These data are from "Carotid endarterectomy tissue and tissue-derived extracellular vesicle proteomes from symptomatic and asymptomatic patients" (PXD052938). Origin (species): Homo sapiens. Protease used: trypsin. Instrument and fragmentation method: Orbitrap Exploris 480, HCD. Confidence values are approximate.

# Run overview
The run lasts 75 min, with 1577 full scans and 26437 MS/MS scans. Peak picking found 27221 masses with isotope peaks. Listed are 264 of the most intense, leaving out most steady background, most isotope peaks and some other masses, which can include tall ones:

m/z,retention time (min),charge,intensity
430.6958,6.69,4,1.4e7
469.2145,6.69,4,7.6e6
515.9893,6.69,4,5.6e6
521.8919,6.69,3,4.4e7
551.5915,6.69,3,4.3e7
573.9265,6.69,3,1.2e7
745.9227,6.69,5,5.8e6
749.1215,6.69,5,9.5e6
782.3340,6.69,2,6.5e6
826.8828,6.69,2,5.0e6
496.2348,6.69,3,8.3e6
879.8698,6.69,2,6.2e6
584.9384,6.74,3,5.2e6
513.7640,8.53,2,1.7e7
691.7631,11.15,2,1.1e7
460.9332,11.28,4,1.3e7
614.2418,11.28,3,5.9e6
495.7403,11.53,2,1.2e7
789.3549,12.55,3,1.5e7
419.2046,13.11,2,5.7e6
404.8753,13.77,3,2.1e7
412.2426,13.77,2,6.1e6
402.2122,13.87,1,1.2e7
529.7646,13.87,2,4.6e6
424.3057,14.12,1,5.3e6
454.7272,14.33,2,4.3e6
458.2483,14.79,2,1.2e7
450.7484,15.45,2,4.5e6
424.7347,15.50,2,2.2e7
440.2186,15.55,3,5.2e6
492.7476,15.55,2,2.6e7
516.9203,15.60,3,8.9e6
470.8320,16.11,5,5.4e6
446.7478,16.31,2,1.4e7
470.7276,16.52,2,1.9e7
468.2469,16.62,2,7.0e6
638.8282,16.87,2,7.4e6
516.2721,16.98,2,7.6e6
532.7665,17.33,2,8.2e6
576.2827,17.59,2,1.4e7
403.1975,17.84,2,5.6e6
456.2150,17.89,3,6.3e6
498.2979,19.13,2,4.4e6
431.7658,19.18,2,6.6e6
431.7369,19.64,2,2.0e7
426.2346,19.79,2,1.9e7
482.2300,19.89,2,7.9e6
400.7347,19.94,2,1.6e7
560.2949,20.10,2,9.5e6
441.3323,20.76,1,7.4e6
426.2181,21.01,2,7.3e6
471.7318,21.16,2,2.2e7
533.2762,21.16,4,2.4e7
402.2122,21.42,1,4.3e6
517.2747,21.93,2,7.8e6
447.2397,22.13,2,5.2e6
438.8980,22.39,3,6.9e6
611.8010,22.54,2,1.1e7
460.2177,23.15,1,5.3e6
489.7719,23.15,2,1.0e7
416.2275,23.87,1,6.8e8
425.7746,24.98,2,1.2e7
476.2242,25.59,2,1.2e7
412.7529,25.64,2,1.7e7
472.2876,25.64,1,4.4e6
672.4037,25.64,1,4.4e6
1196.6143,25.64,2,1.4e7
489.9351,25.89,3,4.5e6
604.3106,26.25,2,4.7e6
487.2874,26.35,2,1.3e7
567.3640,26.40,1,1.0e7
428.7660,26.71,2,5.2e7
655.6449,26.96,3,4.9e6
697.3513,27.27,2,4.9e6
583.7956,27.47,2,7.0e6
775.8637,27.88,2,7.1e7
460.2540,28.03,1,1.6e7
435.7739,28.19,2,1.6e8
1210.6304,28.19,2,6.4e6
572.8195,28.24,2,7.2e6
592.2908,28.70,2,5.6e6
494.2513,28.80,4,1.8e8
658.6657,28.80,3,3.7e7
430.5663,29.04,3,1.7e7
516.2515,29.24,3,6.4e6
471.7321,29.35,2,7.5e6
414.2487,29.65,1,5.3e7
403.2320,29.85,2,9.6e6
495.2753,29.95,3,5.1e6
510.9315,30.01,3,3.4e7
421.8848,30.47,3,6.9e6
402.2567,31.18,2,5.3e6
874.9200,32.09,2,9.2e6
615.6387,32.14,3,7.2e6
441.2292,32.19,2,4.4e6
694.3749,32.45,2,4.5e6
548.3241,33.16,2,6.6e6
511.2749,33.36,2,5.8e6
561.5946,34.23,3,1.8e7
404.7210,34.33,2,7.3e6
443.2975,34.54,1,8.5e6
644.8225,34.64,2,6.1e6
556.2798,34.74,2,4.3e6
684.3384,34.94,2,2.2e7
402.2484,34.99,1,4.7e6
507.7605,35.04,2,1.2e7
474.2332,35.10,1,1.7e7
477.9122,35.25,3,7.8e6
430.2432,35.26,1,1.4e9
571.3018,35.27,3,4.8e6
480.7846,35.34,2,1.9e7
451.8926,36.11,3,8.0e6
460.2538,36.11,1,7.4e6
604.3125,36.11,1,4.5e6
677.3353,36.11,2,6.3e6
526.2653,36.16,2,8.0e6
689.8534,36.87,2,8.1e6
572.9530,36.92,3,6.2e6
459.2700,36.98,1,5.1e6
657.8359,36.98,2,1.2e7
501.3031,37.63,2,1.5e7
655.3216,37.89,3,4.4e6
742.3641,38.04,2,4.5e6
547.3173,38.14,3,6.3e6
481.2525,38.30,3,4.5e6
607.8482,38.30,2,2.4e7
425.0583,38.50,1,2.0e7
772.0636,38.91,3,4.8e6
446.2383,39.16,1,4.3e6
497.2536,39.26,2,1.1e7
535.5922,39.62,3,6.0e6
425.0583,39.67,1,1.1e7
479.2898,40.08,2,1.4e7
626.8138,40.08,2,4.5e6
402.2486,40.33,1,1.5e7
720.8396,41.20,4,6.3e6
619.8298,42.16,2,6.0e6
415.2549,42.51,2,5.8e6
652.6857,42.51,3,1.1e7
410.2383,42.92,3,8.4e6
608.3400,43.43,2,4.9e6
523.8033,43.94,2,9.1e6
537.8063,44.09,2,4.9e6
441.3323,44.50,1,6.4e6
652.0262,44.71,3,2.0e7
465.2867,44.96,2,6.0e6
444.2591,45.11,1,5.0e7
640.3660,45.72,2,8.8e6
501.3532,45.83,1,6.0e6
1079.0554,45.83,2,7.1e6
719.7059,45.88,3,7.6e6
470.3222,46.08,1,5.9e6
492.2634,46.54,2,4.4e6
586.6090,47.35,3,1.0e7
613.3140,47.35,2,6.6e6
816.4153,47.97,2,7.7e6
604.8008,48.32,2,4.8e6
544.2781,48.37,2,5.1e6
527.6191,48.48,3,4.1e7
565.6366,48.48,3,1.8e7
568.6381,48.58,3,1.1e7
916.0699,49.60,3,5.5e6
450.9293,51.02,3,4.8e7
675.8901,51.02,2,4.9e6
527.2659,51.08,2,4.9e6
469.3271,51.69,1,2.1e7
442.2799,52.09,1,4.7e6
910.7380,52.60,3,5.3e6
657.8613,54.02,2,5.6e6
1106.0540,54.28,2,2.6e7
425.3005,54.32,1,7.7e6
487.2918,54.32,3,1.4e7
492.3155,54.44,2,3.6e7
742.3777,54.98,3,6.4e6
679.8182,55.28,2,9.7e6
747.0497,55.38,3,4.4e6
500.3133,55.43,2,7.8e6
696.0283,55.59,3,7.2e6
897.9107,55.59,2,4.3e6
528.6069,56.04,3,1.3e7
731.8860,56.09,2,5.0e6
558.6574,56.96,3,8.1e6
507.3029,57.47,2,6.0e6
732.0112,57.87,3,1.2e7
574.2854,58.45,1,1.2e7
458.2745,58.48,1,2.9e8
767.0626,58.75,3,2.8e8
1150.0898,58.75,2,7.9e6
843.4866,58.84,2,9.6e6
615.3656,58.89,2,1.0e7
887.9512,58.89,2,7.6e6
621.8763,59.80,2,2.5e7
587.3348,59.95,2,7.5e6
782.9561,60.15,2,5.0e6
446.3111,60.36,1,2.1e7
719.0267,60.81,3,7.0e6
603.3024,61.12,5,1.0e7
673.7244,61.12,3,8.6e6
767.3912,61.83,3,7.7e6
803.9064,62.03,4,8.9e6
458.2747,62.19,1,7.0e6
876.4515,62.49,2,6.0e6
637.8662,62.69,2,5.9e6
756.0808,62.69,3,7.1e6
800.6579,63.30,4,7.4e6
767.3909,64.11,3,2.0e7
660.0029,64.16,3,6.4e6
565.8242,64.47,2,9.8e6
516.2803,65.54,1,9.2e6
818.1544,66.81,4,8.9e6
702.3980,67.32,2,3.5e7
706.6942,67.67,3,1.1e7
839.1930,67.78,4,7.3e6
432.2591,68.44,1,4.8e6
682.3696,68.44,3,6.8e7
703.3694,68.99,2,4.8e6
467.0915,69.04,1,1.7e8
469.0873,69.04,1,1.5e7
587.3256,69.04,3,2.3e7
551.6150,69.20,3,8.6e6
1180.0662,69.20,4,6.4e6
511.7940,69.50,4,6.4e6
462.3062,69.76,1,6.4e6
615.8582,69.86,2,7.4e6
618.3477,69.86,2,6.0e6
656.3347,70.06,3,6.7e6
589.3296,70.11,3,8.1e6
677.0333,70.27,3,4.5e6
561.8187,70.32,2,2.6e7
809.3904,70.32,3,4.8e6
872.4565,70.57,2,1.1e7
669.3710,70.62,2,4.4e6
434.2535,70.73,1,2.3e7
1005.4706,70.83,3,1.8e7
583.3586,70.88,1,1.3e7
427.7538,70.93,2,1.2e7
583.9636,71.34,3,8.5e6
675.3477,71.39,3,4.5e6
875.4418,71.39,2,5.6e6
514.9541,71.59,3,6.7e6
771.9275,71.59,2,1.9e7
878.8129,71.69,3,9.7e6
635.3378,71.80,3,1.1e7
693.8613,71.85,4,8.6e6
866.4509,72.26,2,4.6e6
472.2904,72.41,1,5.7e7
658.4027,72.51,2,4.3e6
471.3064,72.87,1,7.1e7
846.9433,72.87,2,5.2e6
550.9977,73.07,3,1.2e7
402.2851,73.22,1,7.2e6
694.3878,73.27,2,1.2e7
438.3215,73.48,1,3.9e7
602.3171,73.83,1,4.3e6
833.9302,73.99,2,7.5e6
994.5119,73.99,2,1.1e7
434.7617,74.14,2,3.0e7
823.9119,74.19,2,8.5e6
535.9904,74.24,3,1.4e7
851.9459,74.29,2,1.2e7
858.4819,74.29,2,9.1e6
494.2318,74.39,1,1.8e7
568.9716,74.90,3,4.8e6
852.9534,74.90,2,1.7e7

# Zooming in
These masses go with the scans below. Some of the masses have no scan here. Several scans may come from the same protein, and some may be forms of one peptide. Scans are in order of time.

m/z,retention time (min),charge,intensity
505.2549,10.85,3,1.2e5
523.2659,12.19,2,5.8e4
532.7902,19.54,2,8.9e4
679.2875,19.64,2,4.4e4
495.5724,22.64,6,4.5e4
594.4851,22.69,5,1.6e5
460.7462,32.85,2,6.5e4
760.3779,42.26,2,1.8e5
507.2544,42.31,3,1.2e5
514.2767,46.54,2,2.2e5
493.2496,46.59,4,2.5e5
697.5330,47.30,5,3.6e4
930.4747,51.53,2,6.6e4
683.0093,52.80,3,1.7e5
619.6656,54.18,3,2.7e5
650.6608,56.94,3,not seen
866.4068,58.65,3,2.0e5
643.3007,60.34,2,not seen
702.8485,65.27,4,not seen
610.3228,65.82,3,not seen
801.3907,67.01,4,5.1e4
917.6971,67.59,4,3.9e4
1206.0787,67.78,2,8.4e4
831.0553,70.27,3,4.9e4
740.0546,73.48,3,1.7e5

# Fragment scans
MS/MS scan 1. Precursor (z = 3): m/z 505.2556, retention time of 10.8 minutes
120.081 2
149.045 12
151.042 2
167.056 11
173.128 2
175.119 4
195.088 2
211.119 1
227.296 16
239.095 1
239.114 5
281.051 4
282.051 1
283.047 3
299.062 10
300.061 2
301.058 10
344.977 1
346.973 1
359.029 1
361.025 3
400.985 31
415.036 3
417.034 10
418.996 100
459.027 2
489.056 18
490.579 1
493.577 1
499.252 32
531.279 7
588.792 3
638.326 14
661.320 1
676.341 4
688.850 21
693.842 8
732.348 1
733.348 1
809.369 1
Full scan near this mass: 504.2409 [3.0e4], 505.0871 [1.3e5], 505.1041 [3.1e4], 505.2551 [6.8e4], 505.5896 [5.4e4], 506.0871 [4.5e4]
First choice: HTVDQTRPGAFER (confident)
From: Prolow-density lipoprotein receptor-related protein 1 (LRP1, Q07954)
Fragment matches: immonium F = 120.08, y1+ = 175.12, a2+ = 211.12, b2+ = 239.11, p-H2O+++ = 499.25, y9++ = 531.28, y10++ = 588.79, y11++ = 638.33, b12-H2O++ = 661.32, y6+ = 676.34, y12++ = 688.85

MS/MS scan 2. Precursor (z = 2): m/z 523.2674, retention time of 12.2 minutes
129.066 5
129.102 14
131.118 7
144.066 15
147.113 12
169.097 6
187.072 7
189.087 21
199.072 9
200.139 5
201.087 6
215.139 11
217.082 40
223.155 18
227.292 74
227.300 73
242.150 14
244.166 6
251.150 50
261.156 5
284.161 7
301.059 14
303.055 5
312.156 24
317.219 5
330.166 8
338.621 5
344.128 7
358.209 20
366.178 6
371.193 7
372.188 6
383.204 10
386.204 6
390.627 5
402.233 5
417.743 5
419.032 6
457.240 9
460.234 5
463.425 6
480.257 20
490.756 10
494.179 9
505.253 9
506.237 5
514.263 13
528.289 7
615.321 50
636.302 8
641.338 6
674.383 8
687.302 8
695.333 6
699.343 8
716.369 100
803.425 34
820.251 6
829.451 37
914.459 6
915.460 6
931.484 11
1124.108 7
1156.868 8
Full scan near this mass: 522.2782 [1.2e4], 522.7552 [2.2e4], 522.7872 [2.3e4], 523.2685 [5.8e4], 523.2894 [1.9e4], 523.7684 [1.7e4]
First choice: DTLTSRPAQG (confident)
From: Fibronectin (FN1, P02751)
Fragment matches: y2-NH3+ = 187.07, a2+ = 189.09, b2-H2O+ = 199.07, b2+ = 217.08, b3-H2O+ = 312.16, b3+ = 330.17, y4+ = 372.19, b7++ = 386.20, y9-NH3++ = 457.24, p-H2O++ = 514.26, y5+ = 528.29, y6+ = 615.32, y7-NH3+ = 699.34, y7+ = 716.37, y8+ = 829.45

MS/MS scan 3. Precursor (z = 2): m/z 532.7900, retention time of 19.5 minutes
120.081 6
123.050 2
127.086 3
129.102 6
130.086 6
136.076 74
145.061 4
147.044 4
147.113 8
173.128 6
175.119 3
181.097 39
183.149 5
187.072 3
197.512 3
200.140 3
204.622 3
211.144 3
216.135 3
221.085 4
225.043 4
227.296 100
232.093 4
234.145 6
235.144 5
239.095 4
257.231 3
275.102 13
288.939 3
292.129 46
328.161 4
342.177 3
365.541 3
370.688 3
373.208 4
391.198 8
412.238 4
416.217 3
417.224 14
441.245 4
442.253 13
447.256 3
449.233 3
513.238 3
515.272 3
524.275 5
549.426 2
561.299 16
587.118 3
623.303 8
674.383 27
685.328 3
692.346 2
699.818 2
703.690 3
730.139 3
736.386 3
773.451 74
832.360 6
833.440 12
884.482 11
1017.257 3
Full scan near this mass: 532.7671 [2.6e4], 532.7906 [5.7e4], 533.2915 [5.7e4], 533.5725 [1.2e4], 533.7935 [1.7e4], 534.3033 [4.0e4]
First choice: YQVINNVSK (confident)
From: Anoctamin-6 (ANO6, Q4KMQ2)
Fragment matches: y1-H2O+ = 129.10, y1-NH3+ = 130.09, immonium Y = 136.08, y1+ = 147.11, y2-H2O+ = 216.14, y2+ = 234.15, b2-NH3+ = 275.10, b2+ = 292.13, int. NNV = 328.16, int. INN = 342.18, b3+ = 391.20, int. VINN = 441.25, y8-H2O++ = 442.25, y4+ = 447.26, p-NH3++ = 524.28, y5+ = 561.30, y6+ = 674.38, y7+ = 773.45, y8-NH3+ = 884.48

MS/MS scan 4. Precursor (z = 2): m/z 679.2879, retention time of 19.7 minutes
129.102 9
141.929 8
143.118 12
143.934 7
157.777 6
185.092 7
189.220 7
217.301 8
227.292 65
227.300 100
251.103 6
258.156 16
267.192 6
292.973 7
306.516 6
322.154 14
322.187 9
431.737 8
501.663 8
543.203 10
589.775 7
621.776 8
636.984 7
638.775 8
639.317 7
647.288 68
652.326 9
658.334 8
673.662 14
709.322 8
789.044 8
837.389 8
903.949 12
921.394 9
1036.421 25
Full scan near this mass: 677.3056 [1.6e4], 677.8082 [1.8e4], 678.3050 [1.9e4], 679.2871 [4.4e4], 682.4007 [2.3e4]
First choice: DYEDLREDM(ox)R (probable)
From: Laminin subunit gamma-1 (LAMC1, P11047)
Fragment matches: a2+ = 251.10, y2-CH4SO+ = 258.16, y2+ = 322.15, y9-CH4SO++ = 589.78, y9++ = 621.78, p-CH4SO++ = 647.29, b7+ = 921.39, b8+ = 1036.42

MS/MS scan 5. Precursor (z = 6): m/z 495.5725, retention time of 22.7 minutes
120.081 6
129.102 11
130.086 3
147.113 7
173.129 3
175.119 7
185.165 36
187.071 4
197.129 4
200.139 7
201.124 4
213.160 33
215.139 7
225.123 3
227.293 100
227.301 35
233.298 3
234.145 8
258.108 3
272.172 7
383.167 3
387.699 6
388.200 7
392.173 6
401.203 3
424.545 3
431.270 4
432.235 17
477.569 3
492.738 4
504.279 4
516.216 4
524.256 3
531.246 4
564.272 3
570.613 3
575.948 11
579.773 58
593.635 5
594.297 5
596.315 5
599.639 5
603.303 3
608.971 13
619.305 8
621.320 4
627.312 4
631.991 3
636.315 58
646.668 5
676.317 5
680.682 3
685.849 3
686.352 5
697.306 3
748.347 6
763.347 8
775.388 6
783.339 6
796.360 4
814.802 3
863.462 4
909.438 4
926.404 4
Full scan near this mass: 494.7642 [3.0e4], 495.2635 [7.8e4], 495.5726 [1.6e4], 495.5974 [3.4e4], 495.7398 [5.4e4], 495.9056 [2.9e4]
First choice: HTVDQTRPGAFERETVITM(ox)SGDDHPR (probable)
From: Prolow-density lipoprotein receptor-related protein 1 (LRP1, Q07954)
Fragment matches: immonium F = 120.08, y1+ = 175.12, y2+ = 272.17, y7-H2O++ = 383.17, y7++ = 392.17, p-NH3^6 = 492.74, y9++ = 516.22, y4+ = 524.26, b15+++ = 575.95, b16+++ = 608.97, b17+++ = 646.67, y7+ = 783.34

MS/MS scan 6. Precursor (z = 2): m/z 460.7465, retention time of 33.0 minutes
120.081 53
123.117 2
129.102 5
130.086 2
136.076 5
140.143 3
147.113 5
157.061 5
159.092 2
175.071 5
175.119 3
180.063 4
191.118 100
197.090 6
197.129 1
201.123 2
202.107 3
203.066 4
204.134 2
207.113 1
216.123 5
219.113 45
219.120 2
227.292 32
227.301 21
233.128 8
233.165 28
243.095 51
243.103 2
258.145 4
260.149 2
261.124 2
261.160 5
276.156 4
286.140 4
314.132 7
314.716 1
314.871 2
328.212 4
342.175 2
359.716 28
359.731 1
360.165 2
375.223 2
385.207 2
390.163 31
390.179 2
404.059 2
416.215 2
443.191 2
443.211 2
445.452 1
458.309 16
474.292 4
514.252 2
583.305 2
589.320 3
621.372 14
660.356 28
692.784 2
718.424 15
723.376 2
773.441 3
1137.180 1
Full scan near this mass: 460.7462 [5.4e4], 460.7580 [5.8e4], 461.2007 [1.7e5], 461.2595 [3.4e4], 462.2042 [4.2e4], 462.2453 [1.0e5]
First choice: M(ox)IERVEK (probable)
From: Low-density lipoprotein receptor-related protein 5 (LRP5, O75197)
Fragment matches: y1-H2O+ = 129.10, y1-NH3+ = 130.09, y1+ = 147.11, a2+ = 233.13, y2-H2O+ = 258.15, b2+ = 261.12, y2+ = 276.16, y3+ = 375.22, b3+ = 390.16, y5+ = 660.36, y6+ = 773.44

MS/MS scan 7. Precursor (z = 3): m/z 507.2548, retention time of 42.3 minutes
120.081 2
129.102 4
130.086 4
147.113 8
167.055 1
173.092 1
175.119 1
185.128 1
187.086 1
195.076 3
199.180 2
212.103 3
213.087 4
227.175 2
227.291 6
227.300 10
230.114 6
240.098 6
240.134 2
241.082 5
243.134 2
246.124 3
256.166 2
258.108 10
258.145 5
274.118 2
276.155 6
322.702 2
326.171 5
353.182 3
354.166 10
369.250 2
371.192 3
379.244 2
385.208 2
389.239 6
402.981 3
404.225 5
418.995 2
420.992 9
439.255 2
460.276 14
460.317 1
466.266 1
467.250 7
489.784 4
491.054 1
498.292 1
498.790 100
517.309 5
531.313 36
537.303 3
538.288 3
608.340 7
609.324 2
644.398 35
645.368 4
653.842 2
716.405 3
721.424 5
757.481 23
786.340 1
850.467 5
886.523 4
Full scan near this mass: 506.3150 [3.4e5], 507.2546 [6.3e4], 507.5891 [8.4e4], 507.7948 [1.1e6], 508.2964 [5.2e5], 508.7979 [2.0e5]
First choice: SWTAADTAAQITQR (probable)
From: HLA class I histocompatibility antigen, B alpha chain (HLA-B, P01889) (or a close relative)
Fragment matches: y1+ = 175.12, a2+ = 246.12, b2+ = 274.12, y3+ = 404.23, y4+ = 517.31, y5+ = 645.37, y6+ = 716.41, b8-H2O+ = 786.34
Further peaks fit a co-eluting peptide: QEILAALEK [z=2] - y1+ = 147.11, b2+ = 258.11, y2+ = 276.16, b3+ = 371.19, y3+ = 389.24, y4+ = 460.28, y5+ = 531.31, y6+ = 644.40, y7+ = 757.48, y8+ = 886.52

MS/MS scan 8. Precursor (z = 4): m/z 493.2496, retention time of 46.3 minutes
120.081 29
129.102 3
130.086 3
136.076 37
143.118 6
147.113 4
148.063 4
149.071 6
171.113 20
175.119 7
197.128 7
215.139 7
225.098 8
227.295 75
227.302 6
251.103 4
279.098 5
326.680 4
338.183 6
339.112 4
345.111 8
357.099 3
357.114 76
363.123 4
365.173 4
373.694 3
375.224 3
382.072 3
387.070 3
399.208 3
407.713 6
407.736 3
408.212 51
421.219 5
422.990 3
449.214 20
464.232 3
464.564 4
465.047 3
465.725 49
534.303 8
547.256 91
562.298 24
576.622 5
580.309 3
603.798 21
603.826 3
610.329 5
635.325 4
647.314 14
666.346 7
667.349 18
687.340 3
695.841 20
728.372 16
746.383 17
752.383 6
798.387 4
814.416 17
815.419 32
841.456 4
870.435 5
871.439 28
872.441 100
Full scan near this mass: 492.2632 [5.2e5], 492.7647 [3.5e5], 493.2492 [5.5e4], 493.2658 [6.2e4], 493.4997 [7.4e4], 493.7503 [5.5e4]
First choice: ELSHLPSLYDYSAYRR (confident)
From: Complement component C7 (C7, P10643)
Fragment matches: immonium Y = 136.08, y1+ = 175.12, a2+ = 215.14, int. SH = 225.10, int. YS = 251.10, int. YD = 279.10, y5++ = 326.68, int. LSH = 338.18, y8+++ = 365.17, b7-H2O++ = 373.69, y6-H2O++ = 399.21, y6++ = 408.21, b4-H2O+ = 449.21, y11+++ = 464.23, y11+++ iso1 = 464.56, y7++ = 465.73, y8++ = 547.26, b5-H2O+ = 562.30, y14+++ = 576.62, b5+ = 580.31, y9++ = 603.80, y5-NH3+ = 635.33, y10++ = 647.31, y11++ = 695.84, b7-H2O+ = 746.38, y12++ = 752.38, y6-NH3+ = 798.39, y6+ = 815.42

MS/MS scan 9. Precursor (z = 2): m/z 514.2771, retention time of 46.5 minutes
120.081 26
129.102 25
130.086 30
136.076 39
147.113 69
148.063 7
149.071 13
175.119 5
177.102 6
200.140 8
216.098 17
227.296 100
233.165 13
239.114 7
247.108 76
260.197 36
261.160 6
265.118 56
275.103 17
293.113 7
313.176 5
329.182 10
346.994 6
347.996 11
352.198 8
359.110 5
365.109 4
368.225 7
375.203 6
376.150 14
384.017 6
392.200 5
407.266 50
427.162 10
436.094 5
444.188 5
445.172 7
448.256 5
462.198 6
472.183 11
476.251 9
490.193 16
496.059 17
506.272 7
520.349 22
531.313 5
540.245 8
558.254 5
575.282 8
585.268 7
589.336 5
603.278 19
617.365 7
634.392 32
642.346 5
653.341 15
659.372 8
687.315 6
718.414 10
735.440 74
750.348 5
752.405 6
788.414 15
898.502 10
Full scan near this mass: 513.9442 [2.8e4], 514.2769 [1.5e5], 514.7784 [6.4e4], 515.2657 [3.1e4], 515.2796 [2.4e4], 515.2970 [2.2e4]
First choice: EYTNIFLK (confident)
From: Coagulation factor IX (F9, P00740)
Fragment matches: immonium F = 120.08, y1-H2O+ = 129.10, y1-NH3+ = 130.09, immonium Y = 136.08, y1+ = 147.11, int. TN = 216.10, int. IF-CO = 233.17, y2+ = 260.20, int. IF = 261.16, a2+ = 265.12, b2-H2O+ = 275.10, b2+ = 293.11, int. TNI = 329.18, y6++ = 368.23, int. NIF = 375.20, b3-H2O+ = 376.15, y3+ = 407.27, int. TNIF = 476.25, b4-H2O+ = 490.19, y4+ = 520.35, b5-H2O+ = 603.28, y5-NH3+ = 617.37, y5+ = 634.39, y6-NH3+ = 718.41, y6+ = 735.44, b6-H2O+ = 750.35, y7+ = 898.50

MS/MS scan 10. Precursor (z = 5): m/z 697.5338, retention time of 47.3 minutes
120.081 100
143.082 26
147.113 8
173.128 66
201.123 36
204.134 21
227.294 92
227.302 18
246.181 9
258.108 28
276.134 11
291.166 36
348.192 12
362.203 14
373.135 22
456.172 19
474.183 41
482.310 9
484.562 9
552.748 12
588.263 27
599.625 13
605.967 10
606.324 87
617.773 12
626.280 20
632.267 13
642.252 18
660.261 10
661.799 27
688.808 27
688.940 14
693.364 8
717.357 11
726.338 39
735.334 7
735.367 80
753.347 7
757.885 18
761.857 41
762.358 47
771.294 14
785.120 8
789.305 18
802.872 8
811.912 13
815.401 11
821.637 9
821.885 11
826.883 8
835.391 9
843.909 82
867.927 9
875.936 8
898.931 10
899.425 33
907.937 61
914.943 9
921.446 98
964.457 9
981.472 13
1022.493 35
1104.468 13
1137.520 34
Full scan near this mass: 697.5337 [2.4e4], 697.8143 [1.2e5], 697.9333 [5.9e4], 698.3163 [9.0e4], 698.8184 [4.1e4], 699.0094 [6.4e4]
First choice: SLFPGHPHSAYEQAFQGDESVRIDAM(ox)DVHVK (probable)
From: Prolow-density lipoprotein receptor-related protein 1 (LRP1, Q07954)
Fragment matches: immonium F = 120.08, y1+ = 147.11, a2+ = 173.13, b2+ = 201.12, y2+ = 246.18, b3+ = 348.19, y4+ = 482.31, b13+++ = 484.56, y12++ = 693.36, b13++ = 726.34, b14-NH3++ = 753.35, y13++ = 757.89, b14++ = 761.86, b14++ iso1 = 762.36, y15-CH4SO++ = 811.91, y7+ = 815.40, b15-NH3++ = 826.88, b15++ = 835.39, y15++ = 843.91, y16-CH4SO++ = 875.94, y16-H2O++ = 898.93, b16++ = 899.43, y16++ = 907.94, y17++ = 981.47
Further peaks fit a co-eluting peptide: AADDTWEPFASGK [z=2] - b2+ = 143.08, y2+ = 204.13, b3+ = 258.11, y3+ = 291.17, y4+ = 362.20, b4+ = 373.14, b5+ = 474.18, y6+ = 606.32, b6+ = 660.26, y7+ = 735.37, b7+ = 789.31, y8+ = 921.45, y9+ = 1022.49, b10+ = 1104.47, y10+ = 1137.52

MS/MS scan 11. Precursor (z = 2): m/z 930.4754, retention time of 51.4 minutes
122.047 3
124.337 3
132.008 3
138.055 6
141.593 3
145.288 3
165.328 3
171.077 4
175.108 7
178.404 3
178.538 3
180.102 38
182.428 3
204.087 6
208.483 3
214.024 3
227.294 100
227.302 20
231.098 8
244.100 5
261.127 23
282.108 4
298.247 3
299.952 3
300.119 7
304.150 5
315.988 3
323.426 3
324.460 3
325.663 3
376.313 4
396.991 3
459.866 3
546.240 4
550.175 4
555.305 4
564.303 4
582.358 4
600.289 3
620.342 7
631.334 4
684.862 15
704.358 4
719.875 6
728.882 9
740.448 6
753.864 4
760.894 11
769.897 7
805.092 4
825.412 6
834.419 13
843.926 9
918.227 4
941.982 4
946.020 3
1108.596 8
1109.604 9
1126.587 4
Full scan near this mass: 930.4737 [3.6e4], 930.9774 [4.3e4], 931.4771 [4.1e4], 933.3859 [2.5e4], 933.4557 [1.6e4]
First choice: LM(ox)PLLRQEELESTEVG (probable)
From: EH domain-containing protein 2 (EHD2, Q9NZN4)
Fragment matches: y2+ = 175.11, b2+ = 261.13, y3+ = 304.15, b10++ = 620.34, b11++ = 684.86, b6+ = 740.45, b13-H2O++ = 769.90, b14-H2O++ = 834.42, b9+ = 1126.59

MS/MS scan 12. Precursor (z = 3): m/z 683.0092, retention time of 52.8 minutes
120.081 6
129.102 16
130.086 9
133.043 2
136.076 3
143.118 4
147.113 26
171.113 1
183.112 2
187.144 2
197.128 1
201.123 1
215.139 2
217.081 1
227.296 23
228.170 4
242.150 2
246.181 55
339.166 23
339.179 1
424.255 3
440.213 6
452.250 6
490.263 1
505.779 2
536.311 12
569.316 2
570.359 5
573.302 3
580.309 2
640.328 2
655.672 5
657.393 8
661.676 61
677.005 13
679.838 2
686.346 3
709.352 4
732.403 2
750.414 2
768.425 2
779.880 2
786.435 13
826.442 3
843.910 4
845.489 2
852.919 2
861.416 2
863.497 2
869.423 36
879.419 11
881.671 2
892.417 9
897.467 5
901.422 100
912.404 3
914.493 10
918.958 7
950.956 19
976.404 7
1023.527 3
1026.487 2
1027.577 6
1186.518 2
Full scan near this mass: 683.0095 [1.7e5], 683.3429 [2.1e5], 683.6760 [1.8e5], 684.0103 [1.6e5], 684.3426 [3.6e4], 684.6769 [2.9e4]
First choice: EAEREVM(ox)DLLREAQDVK (probable)
From: Laminin subunit gamma-1 (LAMC1, P11047)
Fragment matches: y1-H2O+ = 129.10, y1-NH3+ = 130.09, y1+ = 147.11, y2-H2O+ = 228.17, y2+ = 246.18, y9++ = 536.31, y14+++ = 573.30, p-CH4SO+++ = 661.68, p-H2O+++ = 677.01, b11++ = 679.84, b13++ = 779.88, b14++ = 843.91, b15-H2O++ = 892.42, b15++ = 901.42, b8-CH4SO+ = 912.40, b16++ = 950.96, b8+ = 976.40

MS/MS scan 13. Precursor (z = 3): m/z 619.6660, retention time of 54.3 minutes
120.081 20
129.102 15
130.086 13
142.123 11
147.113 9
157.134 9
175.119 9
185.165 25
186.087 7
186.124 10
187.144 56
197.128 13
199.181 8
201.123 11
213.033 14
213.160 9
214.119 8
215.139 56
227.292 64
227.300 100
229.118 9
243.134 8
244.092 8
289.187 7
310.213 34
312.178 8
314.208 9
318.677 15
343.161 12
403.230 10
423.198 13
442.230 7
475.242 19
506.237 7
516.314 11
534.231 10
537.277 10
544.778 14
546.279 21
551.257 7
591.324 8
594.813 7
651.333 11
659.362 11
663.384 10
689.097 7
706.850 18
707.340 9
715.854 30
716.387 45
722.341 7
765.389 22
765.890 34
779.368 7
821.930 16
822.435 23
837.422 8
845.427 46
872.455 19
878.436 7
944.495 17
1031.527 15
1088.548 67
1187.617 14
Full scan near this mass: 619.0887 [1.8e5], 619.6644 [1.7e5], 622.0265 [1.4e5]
First choice: ITIVENVGSVEGLAYHR (confident)
From: Prolow-density lipoprotein receptor-related protein 1 (LRP1, Q07954)
Fragment matches: y1+ = 175.12, int. IV-CO = 185.17, int. NV-CO = 186.12, a2+ = 187.14, b2-H2O+ = 197.13, int. VE-CO = 201.12, int. IV = 213.16, int. NV = 214.12, b2+ = 215.14, int. VE = 229.12, int. EN = 244.09, b3-H2O+ = 310.21, y2+ = 312.18, int. TIV = 314.21, int. VEN = 343.16, int. VENV = 442.23, y3+ = 475.24, y10++ = 544.78, y4+ = 546.28, y12++ = 651.33, y5+ = 659.36, y13-H2O++ = 706.85, y13-NH3++ = 707.34, y13++ = 715.85, y6+ = 716.39, y14++ = 765.39, y14++ iso1 = 765.89, y15++ = 821.93, y15++ iso1 = 822.44, y7+ = 845.43, y16++ = 872.46, y8+ = 944.50, y9+ = 1031.53, y10+ = 1088.55, y11+ = 1187.62

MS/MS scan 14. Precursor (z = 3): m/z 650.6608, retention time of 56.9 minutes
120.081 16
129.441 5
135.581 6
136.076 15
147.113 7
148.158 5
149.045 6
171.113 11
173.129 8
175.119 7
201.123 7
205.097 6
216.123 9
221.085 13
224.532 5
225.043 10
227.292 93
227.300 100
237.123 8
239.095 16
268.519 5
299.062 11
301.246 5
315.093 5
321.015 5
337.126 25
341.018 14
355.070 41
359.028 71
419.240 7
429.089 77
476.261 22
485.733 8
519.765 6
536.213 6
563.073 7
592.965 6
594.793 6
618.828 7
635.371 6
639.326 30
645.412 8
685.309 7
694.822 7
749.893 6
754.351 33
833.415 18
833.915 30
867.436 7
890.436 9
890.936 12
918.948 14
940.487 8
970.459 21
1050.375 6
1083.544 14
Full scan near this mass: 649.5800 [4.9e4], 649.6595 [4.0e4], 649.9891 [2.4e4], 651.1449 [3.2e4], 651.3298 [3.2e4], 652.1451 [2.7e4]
First choice: LGNPTRSEDLLDYGPFR (confident)
From: Dolichyl-diphosphooligosaccharide--protein glycosyltransferase subunit 1 (RPN1, P04843)
Fragment matches: immonium F = 120.08, immonium Y = 136.08, b2+ = 171.11, y1+ = 175.12, y3+ = 419.24, y4+ = 476.26, b9++ = 485.73, y5+ = 639.33, y6+ = 754.35, y14++ = 833.42, y14++ iso1 = 833.92, y7+ = 867.44, y15++ = 890.44, y15++ iso1 = 890.94, y16++ = 918.95, b9+ = 970.46, b10+ = 1083.54

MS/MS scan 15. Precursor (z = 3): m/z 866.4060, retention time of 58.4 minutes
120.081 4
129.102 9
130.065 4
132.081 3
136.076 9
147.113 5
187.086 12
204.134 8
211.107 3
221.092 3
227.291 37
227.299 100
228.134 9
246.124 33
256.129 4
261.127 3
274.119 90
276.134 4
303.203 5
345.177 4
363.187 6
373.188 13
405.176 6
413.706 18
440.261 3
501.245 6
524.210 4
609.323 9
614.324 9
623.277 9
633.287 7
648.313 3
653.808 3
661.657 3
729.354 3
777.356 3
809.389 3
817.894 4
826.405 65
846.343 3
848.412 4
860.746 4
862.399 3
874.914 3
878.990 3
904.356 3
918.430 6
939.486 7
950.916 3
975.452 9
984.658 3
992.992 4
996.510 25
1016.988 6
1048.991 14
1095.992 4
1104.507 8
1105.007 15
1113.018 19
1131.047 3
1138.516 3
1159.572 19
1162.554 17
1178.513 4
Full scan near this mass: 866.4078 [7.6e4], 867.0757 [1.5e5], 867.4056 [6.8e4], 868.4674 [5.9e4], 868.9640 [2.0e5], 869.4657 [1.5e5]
First choice: SWVQFNSNSQLM(ox)YGLPDSSHVGK (confident)
From: Dystroglycan 1 (DAG1, Q14118)
Fragment matches: immonium F = 120.08, y1-H2O+ = 129.10, immonium Y = 136.08, y1+ = 147.11, y2+ = 204.13, int. YG = 221.09, int. VQ = 228.13, a2+ = 246.12, int. LM(ox) = 261.13, b2+ = 274.12, int. QF = 276.13, y3+ = 303.20, b3+ = 373.19, y8++ = 413.71, y4+ = 440.26, b4+ = 501.25, int. PDSSH = 524.21, y6+ = 614.32, int. PDSSHV = 623.28, b5+ = 648.31, y12++ = 653.81, y7+ = 729.35, y15++ = 817.89, y8+ = 826.41, y16++ = 874.91, y17++ = 918.43, y9+ = 939.49, y18++ = 975.45, y10+ = 996.51, y19-CH4SO++ = 1016.99, y19++ = 1048.99, y20-NH3++ = 1104.51, y20-NH3++ iso1 = 1105.01, y20++ = 1113.02, y11+ = 1159.57, y21++ = 1162.55, b10+ = 1178.51

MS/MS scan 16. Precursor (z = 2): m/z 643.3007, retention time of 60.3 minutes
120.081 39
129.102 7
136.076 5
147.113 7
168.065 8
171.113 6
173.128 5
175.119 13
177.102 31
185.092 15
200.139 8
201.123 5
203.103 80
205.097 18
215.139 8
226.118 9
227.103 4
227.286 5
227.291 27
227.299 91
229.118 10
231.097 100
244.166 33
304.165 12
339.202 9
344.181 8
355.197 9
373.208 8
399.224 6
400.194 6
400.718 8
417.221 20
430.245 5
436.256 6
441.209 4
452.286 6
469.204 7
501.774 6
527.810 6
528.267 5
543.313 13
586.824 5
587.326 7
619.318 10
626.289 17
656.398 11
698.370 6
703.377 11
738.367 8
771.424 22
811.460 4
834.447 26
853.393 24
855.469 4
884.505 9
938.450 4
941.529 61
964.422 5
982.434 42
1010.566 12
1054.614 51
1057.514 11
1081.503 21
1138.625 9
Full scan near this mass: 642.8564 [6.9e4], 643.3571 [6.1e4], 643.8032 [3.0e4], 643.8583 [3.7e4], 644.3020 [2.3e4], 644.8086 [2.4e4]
First choice: GFVEDLDESFK (confident)
From: Protein disulfide-isomerase TMX3 (TMX3, Q96JJ7)
Fragment matches: immonium F = 120.08, y1-H2O+ = 129.10, y1+ = 147.11, a2+ = 177.10, b2+ = 205.10, b3+ = 304.17, y6+ = 738.37, y7+ = 853.39, y8-H2O+ = 964.42, y8+ = 982.43, y9+ = 1081.50
Further peaks fit a co-eluting peptide: TELGLDLGLEPK [z=2] - b2+ = 231.10, y2+ = 244.17, b3+ = 344.18, y3+ = 373.21, y5+ = 543.31, y6+ = 656.40, y7+ = 771.42, y8+ = 884.51, y9+ = 941.53, y10+ = 1054.61

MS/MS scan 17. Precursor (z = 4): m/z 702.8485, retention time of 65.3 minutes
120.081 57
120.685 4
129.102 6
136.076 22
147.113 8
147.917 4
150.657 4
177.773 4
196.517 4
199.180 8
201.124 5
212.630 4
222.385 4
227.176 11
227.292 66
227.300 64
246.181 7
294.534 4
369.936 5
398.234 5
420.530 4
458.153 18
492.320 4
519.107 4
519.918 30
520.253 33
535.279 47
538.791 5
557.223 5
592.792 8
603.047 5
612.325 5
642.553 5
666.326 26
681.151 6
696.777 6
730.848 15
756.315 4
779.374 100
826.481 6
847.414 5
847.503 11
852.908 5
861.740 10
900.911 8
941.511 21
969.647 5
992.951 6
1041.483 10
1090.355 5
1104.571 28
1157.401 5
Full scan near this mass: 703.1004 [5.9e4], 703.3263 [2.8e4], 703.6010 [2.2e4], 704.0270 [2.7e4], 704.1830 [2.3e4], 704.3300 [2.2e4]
First choice: ILYSHLVDYFPEFDGPQRDAQAAR (probable)
From: Guanine nucleotide-binding protein subunit alpha-11 (GNA11, P29992)
Fragment matches: immonium F = 120.08, immonium Y = 136.08, a2+ = 199.18, b2+ = 227.18, y14+++ = 519.92, y14+++ iso1 = 520.25, y10++ = 535.28, y11++ = 592.79, y12++ = 666.33, y13++ = 730.85, y14++ = 779.37, b7+ = 826.48, y15++ = 852.91, b8+ = 941.51, y18++ = 1041.48, b9+ = 1104.57

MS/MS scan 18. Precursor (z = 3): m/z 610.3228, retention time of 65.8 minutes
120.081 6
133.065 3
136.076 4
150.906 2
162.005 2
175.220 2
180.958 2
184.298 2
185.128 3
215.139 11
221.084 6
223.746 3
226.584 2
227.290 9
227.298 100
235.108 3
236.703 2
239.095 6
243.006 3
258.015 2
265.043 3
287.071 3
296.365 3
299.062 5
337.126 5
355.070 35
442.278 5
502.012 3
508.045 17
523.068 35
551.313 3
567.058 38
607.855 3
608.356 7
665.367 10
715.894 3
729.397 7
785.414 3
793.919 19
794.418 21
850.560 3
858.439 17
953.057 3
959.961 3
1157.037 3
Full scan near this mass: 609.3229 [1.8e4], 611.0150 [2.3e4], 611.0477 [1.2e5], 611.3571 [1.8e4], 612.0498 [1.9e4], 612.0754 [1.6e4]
First choice: LEEQDLFRDIQGLPR (confident)
From: EH domain-containing protein 2 (EHD2, Q9NZN4)
Fragment matches: immonium F = 120.08, a2+ = 215.14, y4+ = 442.28, y9++ = 551.31, y10++ = 607.86, y11++ = 665.37, y12++ = 729.40, y13++ = 793.92, y13++ iso1 = 794.42, y14++ = 858.44

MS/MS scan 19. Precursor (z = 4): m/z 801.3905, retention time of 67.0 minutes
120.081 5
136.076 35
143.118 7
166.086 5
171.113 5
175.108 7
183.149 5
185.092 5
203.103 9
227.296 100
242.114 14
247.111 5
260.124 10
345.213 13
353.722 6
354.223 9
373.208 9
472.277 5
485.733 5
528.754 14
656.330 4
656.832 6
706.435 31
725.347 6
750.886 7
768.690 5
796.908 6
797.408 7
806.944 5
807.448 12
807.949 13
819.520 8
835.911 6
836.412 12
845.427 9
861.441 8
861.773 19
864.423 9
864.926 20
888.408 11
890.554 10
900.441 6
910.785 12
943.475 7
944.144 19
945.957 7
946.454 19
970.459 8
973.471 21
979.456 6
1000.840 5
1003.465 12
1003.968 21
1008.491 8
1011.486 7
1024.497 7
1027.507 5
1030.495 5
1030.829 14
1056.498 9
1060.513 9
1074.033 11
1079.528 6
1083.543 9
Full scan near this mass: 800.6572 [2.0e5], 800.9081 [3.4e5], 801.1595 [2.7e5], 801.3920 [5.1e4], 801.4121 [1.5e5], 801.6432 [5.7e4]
First choice: none found

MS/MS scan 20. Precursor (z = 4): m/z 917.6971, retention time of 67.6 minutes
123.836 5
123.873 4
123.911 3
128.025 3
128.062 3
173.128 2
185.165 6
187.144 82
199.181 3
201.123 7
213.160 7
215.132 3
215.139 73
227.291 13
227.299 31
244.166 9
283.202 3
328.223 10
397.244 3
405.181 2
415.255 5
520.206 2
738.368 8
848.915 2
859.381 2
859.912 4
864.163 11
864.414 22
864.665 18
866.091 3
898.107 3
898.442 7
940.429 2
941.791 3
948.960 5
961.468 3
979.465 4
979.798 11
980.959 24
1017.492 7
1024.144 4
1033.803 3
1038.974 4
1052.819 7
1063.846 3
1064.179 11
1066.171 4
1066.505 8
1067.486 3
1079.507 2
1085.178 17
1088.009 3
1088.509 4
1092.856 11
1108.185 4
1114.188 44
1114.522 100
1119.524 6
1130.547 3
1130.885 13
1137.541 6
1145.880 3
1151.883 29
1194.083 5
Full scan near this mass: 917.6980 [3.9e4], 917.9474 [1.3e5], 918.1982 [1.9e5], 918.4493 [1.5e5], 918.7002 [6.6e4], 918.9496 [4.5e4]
First choice: TLISGM(ox)IDEPHAIVVDPLRGTM(ox)YWSDWGNHPK (probable)
From: Prolow-density lipoprotein receptor-related protein 1 (LRP1, Q07954)
Fragment matches: int. IS-CO = 173.13, int. IV-CO = 185.17, a2+ = 187.14, int. IS = 201.12, int. IV = 213.16, b2+ = 215.14, y2+ = 244.17, b3+ = 328.22, b4-H2O+ = 397.24, int. ISGM(ox) = 405.18, b4+ = 415.26, y6+ = 738.37, y30++++ = 864.16, y30++++ iso1 = 864.41, y30++++ iso2 = 864.67, y23+++ = 898.11, y23+++ iso1 = 898.44, y8+ = 940.43, y16-CH4SO++ = 948.96, y25+++ = 979.47, y25+++ iso1 = 979.80, y16++ = 980.96, y27+++ = 1066.17, y27+++ iso1 = 1066.51, y28+++ = 1085.18, y18++ = 1088.01, y18++ iso1 = 1088.51, y29+++ = 1114.19, y29+++ iso1 = 1114.52, y19++ = 1137.54, y30+++ = 1151.88, y20++ = 1194.08

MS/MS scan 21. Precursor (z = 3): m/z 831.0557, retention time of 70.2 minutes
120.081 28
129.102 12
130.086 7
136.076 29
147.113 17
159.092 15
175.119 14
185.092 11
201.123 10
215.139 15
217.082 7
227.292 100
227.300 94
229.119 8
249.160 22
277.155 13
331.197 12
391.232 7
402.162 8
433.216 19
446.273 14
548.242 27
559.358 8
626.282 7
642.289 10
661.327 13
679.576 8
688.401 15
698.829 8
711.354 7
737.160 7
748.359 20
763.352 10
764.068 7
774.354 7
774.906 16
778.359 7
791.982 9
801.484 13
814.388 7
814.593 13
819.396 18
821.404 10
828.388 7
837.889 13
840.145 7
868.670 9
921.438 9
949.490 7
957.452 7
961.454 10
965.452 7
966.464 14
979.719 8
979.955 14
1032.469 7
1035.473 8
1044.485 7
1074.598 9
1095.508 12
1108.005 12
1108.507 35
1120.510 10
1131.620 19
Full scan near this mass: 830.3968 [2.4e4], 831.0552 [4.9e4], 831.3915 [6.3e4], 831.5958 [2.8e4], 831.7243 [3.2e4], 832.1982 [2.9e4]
First choice: IYWADAREDYIEFASLDGSNR (confident)
From: Prolow-density lipoprotein receptor-related protein 1 (LRP1, Q07954)
Fragment matches: immonium F = 120.08, immonium Y = 136.08, immonium W = 159.09, y1+ = 175.12, a2+ = 249.16, b2+ = 277.16, y4+ = 433.22, y5+ = 548.24, b10++ = 642.29, y6+ = 661.33, b11++ = 698.83, y7+ = 748.36, b12++ = 763.35, y8+ = 819.40, y9+ = 966.46, y10+ = 1095.51, y19++ = 1108.01, b9+ = 1120.51

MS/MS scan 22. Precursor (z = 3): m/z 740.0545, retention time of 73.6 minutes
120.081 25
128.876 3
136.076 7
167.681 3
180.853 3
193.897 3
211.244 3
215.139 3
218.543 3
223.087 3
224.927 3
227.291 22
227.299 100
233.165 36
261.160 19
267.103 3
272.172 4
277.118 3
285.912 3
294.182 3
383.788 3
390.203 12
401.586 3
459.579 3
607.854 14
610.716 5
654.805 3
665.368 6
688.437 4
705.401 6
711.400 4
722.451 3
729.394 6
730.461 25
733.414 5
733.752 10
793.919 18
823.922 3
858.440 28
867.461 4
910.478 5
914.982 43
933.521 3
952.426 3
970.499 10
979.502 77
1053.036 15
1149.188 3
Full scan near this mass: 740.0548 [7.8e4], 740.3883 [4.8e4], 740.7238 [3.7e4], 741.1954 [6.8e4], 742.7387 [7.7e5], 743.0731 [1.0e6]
Compared with scan 18, the neutral mass is about 389.20 Da heavier. Recurring here: that scan's y10++, y11++, y12++, y13++ and y14++.
First choice: LFELEEQDLFRDIQGLPR (confident)
From: EH domain-containing protein 2 (EHD2, Q9NZN4)
Fragment matches: immonium F = 120.08, a2+ = 233.17, b2+ = 261.16, y2+ = 272.17, int. FE = 277.12, b3+ = 390.20, y10++ = 607.85, y11++ = 665.37, y12++ = 729.39, y13++ = 793.92, y14++ = 858.44, y15++ = 914.98, y16-H2O++ = 970.50, y16++ = 979.50, y17++ = 1053.04

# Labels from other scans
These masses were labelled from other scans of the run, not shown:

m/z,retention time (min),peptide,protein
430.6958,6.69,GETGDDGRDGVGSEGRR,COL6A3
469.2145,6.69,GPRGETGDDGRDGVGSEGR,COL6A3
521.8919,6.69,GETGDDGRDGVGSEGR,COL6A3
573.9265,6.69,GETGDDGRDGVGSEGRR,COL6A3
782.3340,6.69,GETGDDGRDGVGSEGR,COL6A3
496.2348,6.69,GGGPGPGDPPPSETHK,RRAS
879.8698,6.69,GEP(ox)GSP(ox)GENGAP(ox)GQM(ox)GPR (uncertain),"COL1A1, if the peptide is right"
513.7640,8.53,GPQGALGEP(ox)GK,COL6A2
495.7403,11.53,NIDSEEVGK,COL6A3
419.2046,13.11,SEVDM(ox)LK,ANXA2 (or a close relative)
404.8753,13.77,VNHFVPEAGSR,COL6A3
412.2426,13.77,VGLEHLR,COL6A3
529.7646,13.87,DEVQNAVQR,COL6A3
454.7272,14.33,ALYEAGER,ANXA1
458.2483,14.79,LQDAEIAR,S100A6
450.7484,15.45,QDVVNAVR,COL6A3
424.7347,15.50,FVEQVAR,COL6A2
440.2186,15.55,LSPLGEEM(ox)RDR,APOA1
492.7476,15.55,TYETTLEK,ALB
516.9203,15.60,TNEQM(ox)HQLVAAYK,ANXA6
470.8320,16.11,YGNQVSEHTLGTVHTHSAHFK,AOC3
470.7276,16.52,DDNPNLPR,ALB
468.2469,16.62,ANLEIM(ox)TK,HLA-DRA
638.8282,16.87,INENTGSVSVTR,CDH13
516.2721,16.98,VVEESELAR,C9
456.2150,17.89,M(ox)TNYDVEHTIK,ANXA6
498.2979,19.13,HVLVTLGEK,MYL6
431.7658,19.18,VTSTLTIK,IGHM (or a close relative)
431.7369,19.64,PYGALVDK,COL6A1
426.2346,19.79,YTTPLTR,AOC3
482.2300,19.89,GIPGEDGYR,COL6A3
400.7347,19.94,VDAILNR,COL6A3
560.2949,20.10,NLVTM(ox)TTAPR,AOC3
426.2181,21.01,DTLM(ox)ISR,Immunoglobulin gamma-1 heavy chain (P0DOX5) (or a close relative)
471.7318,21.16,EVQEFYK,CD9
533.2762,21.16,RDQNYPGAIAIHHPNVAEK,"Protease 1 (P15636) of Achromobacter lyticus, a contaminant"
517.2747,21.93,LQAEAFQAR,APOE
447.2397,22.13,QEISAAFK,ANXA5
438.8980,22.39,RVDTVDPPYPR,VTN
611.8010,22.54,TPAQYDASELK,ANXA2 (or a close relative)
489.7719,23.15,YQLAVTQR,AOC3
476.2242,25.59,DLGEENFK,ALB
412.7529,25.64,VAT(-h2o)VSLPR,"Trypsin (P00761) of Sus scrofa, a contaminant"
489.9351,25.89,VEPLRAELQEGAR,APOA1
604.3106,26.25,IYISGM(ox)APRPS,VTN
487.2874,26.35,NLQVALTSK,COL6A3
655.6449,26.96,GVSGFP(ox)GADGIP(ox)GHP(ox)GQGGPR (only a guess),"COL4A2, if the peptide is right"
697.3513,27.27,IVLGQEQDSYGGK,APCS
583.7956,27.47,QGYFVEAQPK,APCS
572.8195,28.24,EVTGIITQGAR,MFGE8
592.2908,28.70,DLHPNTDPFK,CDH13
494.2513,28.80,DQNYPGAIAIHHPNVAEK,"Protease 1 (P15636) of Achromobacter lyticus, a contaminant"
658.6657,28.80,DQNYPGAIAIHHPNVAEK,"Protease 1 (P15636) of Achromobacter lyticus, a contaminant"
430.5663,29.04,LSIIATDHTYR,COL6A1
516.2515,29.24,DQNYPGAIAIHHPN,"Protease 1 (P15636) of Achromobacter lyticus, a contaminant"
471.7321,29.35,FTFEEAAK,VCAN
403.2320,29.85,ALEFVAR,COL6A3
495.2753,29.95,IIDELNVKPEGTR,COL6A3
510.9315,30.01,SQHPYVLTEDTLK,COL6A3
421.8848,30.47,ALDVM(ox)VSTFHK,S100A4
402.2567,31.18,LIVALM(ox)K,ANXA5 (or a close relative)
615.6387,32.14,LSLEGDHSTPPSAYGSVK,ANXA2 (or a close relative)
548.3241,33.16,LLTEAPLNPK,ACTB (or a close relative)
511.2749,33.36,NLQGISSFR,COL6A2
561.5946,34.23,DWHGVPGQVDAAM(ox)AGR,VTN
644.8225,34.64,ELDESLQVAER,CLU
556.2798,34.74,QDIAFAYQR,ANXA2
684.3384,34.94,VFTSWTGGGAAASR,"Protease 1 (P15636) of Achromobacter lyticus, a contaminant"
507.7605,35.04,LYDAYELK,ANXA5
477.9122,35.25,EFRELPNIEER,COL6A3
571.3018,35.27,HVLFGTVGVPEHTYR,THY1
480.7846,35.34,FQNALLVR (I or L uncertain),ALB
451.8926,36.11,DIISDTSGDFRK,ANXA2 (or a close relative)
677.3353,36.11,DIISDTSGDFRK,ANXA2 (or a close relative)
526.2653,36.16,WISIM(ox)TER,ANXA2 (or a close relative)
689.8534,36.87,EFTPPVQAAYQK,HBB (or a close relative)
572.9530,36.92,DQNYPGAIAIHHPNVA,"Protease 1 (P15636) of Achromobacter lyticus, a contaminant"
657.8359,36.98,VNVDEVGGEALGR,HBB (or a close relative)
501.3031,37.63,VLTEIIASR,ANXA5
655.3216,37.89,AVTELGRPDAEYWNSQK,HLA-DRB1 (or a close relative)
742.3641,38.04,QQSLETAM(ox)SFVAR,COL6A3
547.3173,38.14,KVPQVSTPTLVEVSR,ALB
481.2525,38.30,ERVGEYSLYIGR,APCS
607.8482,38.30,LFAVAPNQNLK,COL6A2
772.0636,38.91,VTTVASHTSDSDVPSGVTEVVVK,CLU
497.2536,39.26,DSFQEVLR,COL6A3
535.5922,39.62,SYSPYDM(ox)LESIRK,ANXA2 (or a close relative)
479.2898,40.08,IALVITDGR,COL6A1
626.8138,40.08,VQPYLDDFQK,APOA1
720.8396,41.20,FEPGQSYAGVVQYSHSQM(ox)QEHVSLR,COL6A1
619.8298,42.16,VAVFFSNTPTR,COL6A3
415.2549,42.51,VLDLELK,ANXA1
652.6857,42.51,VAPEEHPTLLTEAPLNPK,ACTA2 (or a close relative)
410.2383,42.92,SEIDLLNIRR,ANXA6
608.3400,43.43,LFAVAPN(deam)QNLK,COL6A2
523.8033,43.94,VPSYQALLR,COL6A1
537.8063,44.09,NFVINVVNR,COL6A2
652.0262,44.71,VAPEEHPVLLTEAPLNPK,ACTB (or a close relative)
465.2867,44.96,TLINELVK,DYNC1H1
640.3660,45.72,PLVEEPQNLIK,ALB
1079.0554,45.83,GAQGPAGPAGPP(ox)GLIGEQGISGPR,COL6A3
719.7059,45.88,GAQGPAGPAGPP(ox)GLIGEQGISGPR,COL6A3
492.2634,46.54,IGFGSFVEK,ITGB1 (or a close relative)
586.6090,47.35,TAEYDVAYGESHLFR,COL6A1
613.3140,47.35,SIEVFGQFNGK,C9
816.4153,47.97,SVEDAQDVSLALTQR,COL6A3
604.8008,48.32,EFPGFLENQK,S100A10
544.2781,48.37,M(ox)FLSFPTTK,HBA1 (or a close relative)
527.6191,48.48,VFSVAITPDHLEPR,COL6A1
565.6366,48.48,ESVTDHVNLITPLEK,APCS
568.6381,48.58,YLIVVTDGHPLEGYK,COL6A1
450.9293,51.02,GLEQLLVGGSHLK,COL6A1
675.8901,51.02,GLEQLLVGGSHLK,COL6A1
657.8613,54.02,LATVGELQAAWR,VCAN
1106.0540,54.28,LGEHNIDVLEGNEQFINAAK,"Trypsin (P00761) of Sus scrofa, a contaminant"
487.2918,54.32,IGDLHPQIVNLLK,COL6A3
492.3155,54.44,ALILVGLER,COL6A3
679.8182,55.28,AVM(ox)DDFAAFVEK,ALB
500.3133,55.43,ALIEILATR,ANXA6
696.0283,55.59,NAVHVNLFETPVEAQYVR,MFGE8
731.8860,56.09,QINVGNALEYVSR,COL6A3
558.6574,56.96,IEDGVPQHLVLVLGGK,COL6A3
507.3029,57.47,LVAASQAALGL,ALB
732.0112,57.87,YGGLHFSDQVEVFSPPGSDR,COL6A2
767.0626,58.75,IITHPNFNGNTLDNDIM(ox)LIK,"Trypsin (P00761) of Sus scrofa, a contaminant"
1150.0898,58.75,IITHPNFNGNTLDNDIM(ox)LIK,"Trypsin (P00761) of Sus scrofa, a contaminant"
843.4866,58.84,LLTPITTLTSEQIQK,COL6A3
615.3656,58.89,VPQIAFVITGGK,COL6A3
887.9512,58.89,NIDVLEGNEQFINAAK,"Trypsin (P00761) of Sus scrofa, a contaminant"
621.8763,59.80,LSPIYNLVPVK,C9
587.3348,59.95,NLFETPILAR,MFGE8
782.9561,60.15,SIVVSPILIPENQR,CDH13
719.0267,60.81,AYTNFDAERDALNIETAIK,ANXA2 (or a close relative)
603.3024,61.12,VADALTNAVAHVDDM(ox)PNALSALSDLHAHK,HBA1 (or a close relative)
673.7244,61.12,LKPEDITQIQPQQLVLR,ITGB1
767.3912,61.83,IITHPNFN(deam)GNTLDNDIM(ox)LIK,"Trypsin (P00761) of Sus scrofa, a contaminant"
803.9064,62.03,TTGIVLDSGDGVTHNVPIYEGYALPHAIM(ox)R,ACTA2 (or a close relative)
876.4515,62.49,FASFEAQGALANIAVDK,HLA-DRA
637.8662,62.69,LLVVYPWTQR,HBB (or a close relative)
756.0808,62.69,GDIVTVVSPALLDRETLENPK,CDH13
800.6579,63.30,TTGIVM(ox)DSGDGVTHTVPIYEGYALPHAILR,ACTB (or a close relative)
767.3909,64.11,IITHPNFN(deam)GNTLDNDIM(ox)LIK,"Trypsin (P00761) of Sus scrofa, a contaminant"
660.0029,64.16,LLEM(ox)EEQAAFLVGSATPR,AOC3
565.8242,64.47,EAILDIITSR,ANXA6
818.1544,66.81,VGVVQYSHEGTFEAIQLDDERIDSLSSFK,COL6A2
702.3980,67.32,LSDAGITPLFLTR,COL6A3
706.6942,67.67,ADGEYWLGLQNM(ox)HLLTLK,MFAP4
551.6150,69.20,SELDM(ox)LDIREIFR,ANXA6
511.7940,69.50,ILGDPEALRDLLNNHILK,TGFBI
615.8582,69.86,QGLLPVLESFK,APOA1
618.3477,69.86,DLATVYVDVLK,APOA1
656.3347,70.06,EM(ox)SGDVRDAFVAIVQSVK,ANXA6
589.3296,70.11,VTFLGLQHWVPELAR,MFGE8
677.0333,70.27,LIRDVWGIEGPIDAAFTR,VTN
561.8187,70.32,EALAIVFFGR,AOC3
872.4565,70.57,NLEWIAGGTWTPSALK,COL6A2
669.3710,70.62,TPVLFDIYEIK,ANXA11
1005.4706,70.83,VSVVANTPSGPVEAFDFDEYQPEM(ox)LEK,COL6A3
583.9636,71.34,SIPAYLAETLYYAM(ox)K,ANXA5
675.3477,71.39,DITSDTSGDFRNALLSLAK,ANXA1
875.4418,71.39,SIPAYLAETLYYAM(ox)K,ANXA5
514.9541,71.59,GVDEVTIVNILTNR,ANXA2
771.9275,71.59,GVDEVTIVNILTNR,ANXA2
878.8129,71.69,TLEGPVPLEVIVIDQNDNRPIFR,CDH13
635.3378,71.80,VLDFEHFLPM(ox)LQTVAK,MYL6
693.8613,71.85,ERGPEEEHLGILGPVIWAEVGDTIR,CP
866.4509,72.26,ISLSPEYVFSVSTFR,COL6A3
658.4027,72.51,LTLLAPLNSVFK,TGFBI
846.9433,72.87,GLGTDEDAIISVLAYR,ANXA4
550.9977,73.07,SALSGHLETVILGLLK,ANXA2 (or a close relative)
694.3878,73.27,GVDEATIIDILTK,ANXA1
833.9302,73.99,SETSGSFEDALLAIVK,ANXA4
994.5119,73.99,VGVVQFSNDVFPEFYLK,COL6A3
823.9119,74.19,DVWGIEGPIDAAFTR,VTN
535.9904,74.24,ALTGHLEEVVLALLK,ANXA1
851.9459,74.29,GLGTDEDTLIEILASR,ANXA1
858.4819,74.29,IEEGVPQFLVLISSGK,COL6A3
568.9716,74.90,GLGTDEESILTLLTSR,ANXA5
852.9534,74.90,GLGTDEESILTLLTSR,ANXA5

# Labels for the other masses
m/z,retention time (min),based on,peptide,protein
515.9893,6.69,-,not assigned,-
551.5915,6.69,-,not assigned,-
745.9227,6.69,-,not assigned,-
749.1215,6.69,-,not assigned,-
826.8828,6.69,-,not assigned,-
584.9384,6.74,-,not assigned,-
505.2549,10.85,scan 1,HTVDQTRPGAFER,LRP1
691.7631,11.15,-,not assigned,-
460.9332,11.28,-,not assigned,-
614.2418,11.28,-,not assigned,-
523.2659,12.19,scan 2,DTLTSRPAQG,FN1
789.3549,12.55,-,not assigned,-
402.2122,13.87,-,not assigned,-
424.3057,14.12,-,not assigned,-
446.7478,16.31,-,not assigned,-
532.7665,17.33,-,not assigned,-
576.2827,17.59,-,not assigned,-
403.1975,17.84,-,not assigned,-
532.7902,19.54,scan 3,YQVINNVSK,ANO6
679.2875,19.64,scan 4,DYEDLREDM(ox)R,LAMC1
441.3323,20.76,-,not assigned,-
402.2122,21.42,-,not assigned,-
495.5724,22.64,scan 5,HTVDQTRPGAFERETVITM(ox)SGDDHPR,LRP1
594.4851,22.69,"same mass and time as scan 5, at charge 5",HTVDQTRPGAFERETVITM(ox)SGDDHPR,LRP1
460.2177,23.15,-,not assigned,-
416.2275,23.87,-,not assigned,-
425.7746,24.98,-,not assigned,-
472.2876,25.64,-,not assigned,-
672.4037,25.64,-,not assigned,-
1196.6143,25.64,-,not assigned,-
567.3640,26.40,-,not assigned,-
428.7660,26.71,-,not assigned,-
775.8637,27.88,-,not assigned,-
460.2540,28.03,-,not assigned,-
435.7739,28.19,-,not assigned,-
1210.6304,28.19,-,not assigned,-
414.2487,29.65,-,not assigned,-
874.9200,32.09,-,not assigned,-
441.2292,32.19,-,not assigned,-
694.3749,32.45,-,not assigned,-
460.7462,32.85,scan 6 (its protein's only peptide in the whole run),M(ox)IERVEK,LRP5 (rests on one peptide)
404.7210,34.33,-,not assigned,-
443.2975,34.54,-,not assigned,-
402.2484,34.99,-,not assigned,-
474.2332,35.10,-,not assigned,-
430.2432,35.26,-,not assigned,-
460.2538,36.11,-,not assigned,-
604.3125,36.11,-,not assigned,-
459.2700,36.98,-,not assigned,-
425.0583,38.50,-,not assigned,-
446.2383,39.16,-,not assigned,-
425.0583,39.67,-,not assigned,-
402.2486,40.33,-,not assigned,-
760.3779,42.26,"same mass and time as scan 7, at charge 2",SWTAADTAAQITQR,HLA-B (or a close relative)
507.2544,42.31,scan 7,SWTAADTAAQITQR,HLA-B (or a close relative)
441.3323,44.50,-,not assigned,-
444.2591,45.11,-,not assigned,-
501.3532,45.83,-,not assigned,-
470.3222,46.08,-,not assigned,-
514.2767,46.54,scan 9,EYTNIFLK,F9
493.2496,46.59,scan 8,ELSHLPSLYDYSAYRR,C7
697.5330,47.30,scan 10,SLFPGHPHSAYEQAFQGDESVRIDAM(ox)DVHVK,LRP1
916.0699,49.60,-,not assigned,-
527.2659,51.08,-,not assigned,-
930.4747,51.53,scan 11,LM(ox)PLLRQEELESTEVG,EHD2
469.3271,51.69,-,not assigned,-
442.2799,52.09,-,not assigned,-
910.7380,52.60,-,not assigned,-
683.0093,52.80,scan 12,EAEREVM(ox)DLLREAQDVK,LAMC1
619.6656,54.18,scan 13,ITIVENVGSVEGLAYHR,LRP1
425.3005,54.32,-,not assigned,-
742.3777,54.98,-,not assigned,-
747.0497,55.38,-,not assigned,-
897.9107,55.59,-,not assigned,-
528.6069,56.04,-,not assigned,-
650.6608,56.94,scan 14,LGNPTRSEDLLDYGPFR,RPN1
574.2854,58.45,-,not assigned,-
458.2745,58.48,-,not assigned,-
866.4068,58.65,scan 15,SWVQFNSNSQLM(ox)YGLPDSSHVGK,DAG1
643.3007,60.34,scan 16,GFVEDLDESFK,TMX3
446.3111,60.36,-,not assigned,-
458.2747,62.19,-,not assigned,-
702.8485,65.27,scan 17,ILYSHLVDYFPEFDGPQRDAQAAR,GNA11
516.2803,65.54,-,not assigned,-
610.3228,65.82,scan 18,LEEQDLFRDIQGLPR,EHD2
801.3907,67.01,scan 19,not assigned,-
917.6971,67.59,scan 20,TLISGM(ox)IDEPHAIVVDPLRGTM(ox)YWSDWGNHPK,LRP1
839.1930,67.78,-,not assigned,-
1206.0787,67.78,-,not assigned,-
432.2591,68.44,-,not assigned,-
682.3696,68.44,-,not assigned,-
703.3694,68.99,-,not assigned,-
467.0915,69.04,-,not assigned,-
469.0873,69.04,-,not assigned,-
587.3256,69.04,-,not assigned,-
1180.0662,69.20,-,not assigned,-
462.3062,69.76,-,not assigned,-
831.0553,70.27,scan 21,IYWADAREDYIEFASLDGSNR,LRP1
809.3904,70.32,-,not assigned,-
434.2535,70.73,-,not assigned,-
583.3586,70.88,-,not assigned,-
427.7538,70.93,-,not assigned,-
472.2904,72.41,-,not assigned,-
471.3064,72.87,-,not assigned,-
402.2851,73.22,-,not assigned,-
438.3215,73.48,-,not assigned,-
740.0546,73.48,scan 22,LFELEEQDLFRDIQGLPR,EHD2
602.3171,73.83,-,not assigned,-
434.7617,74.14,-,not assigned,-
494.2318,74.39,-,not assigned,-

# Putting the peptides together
- Scans 1, 5, 10, 13, 20 and 21: 6 peptides of Prolow-density lipoprotein receptor-related protein 1 (LRP1, Q07954). These scans cover residues 2276-2292, 2310-2335, 3203-3223, 3880-3910 and 3994-4025 of its 4544 residues.
- Scans 4 and 12: 2 peptides of Laminin subunit gamma-1 (LAMC1, P11047). These scans cover residues 1077-1093 and 1306-1315 of its 1609 residues.
- Scans 11, 18 and 22: 3 peptides of EH domain-containing protein 2 (EHD2, Q9NZN4). These scans cover residues 270-287 and 393-408 of its 543 residues.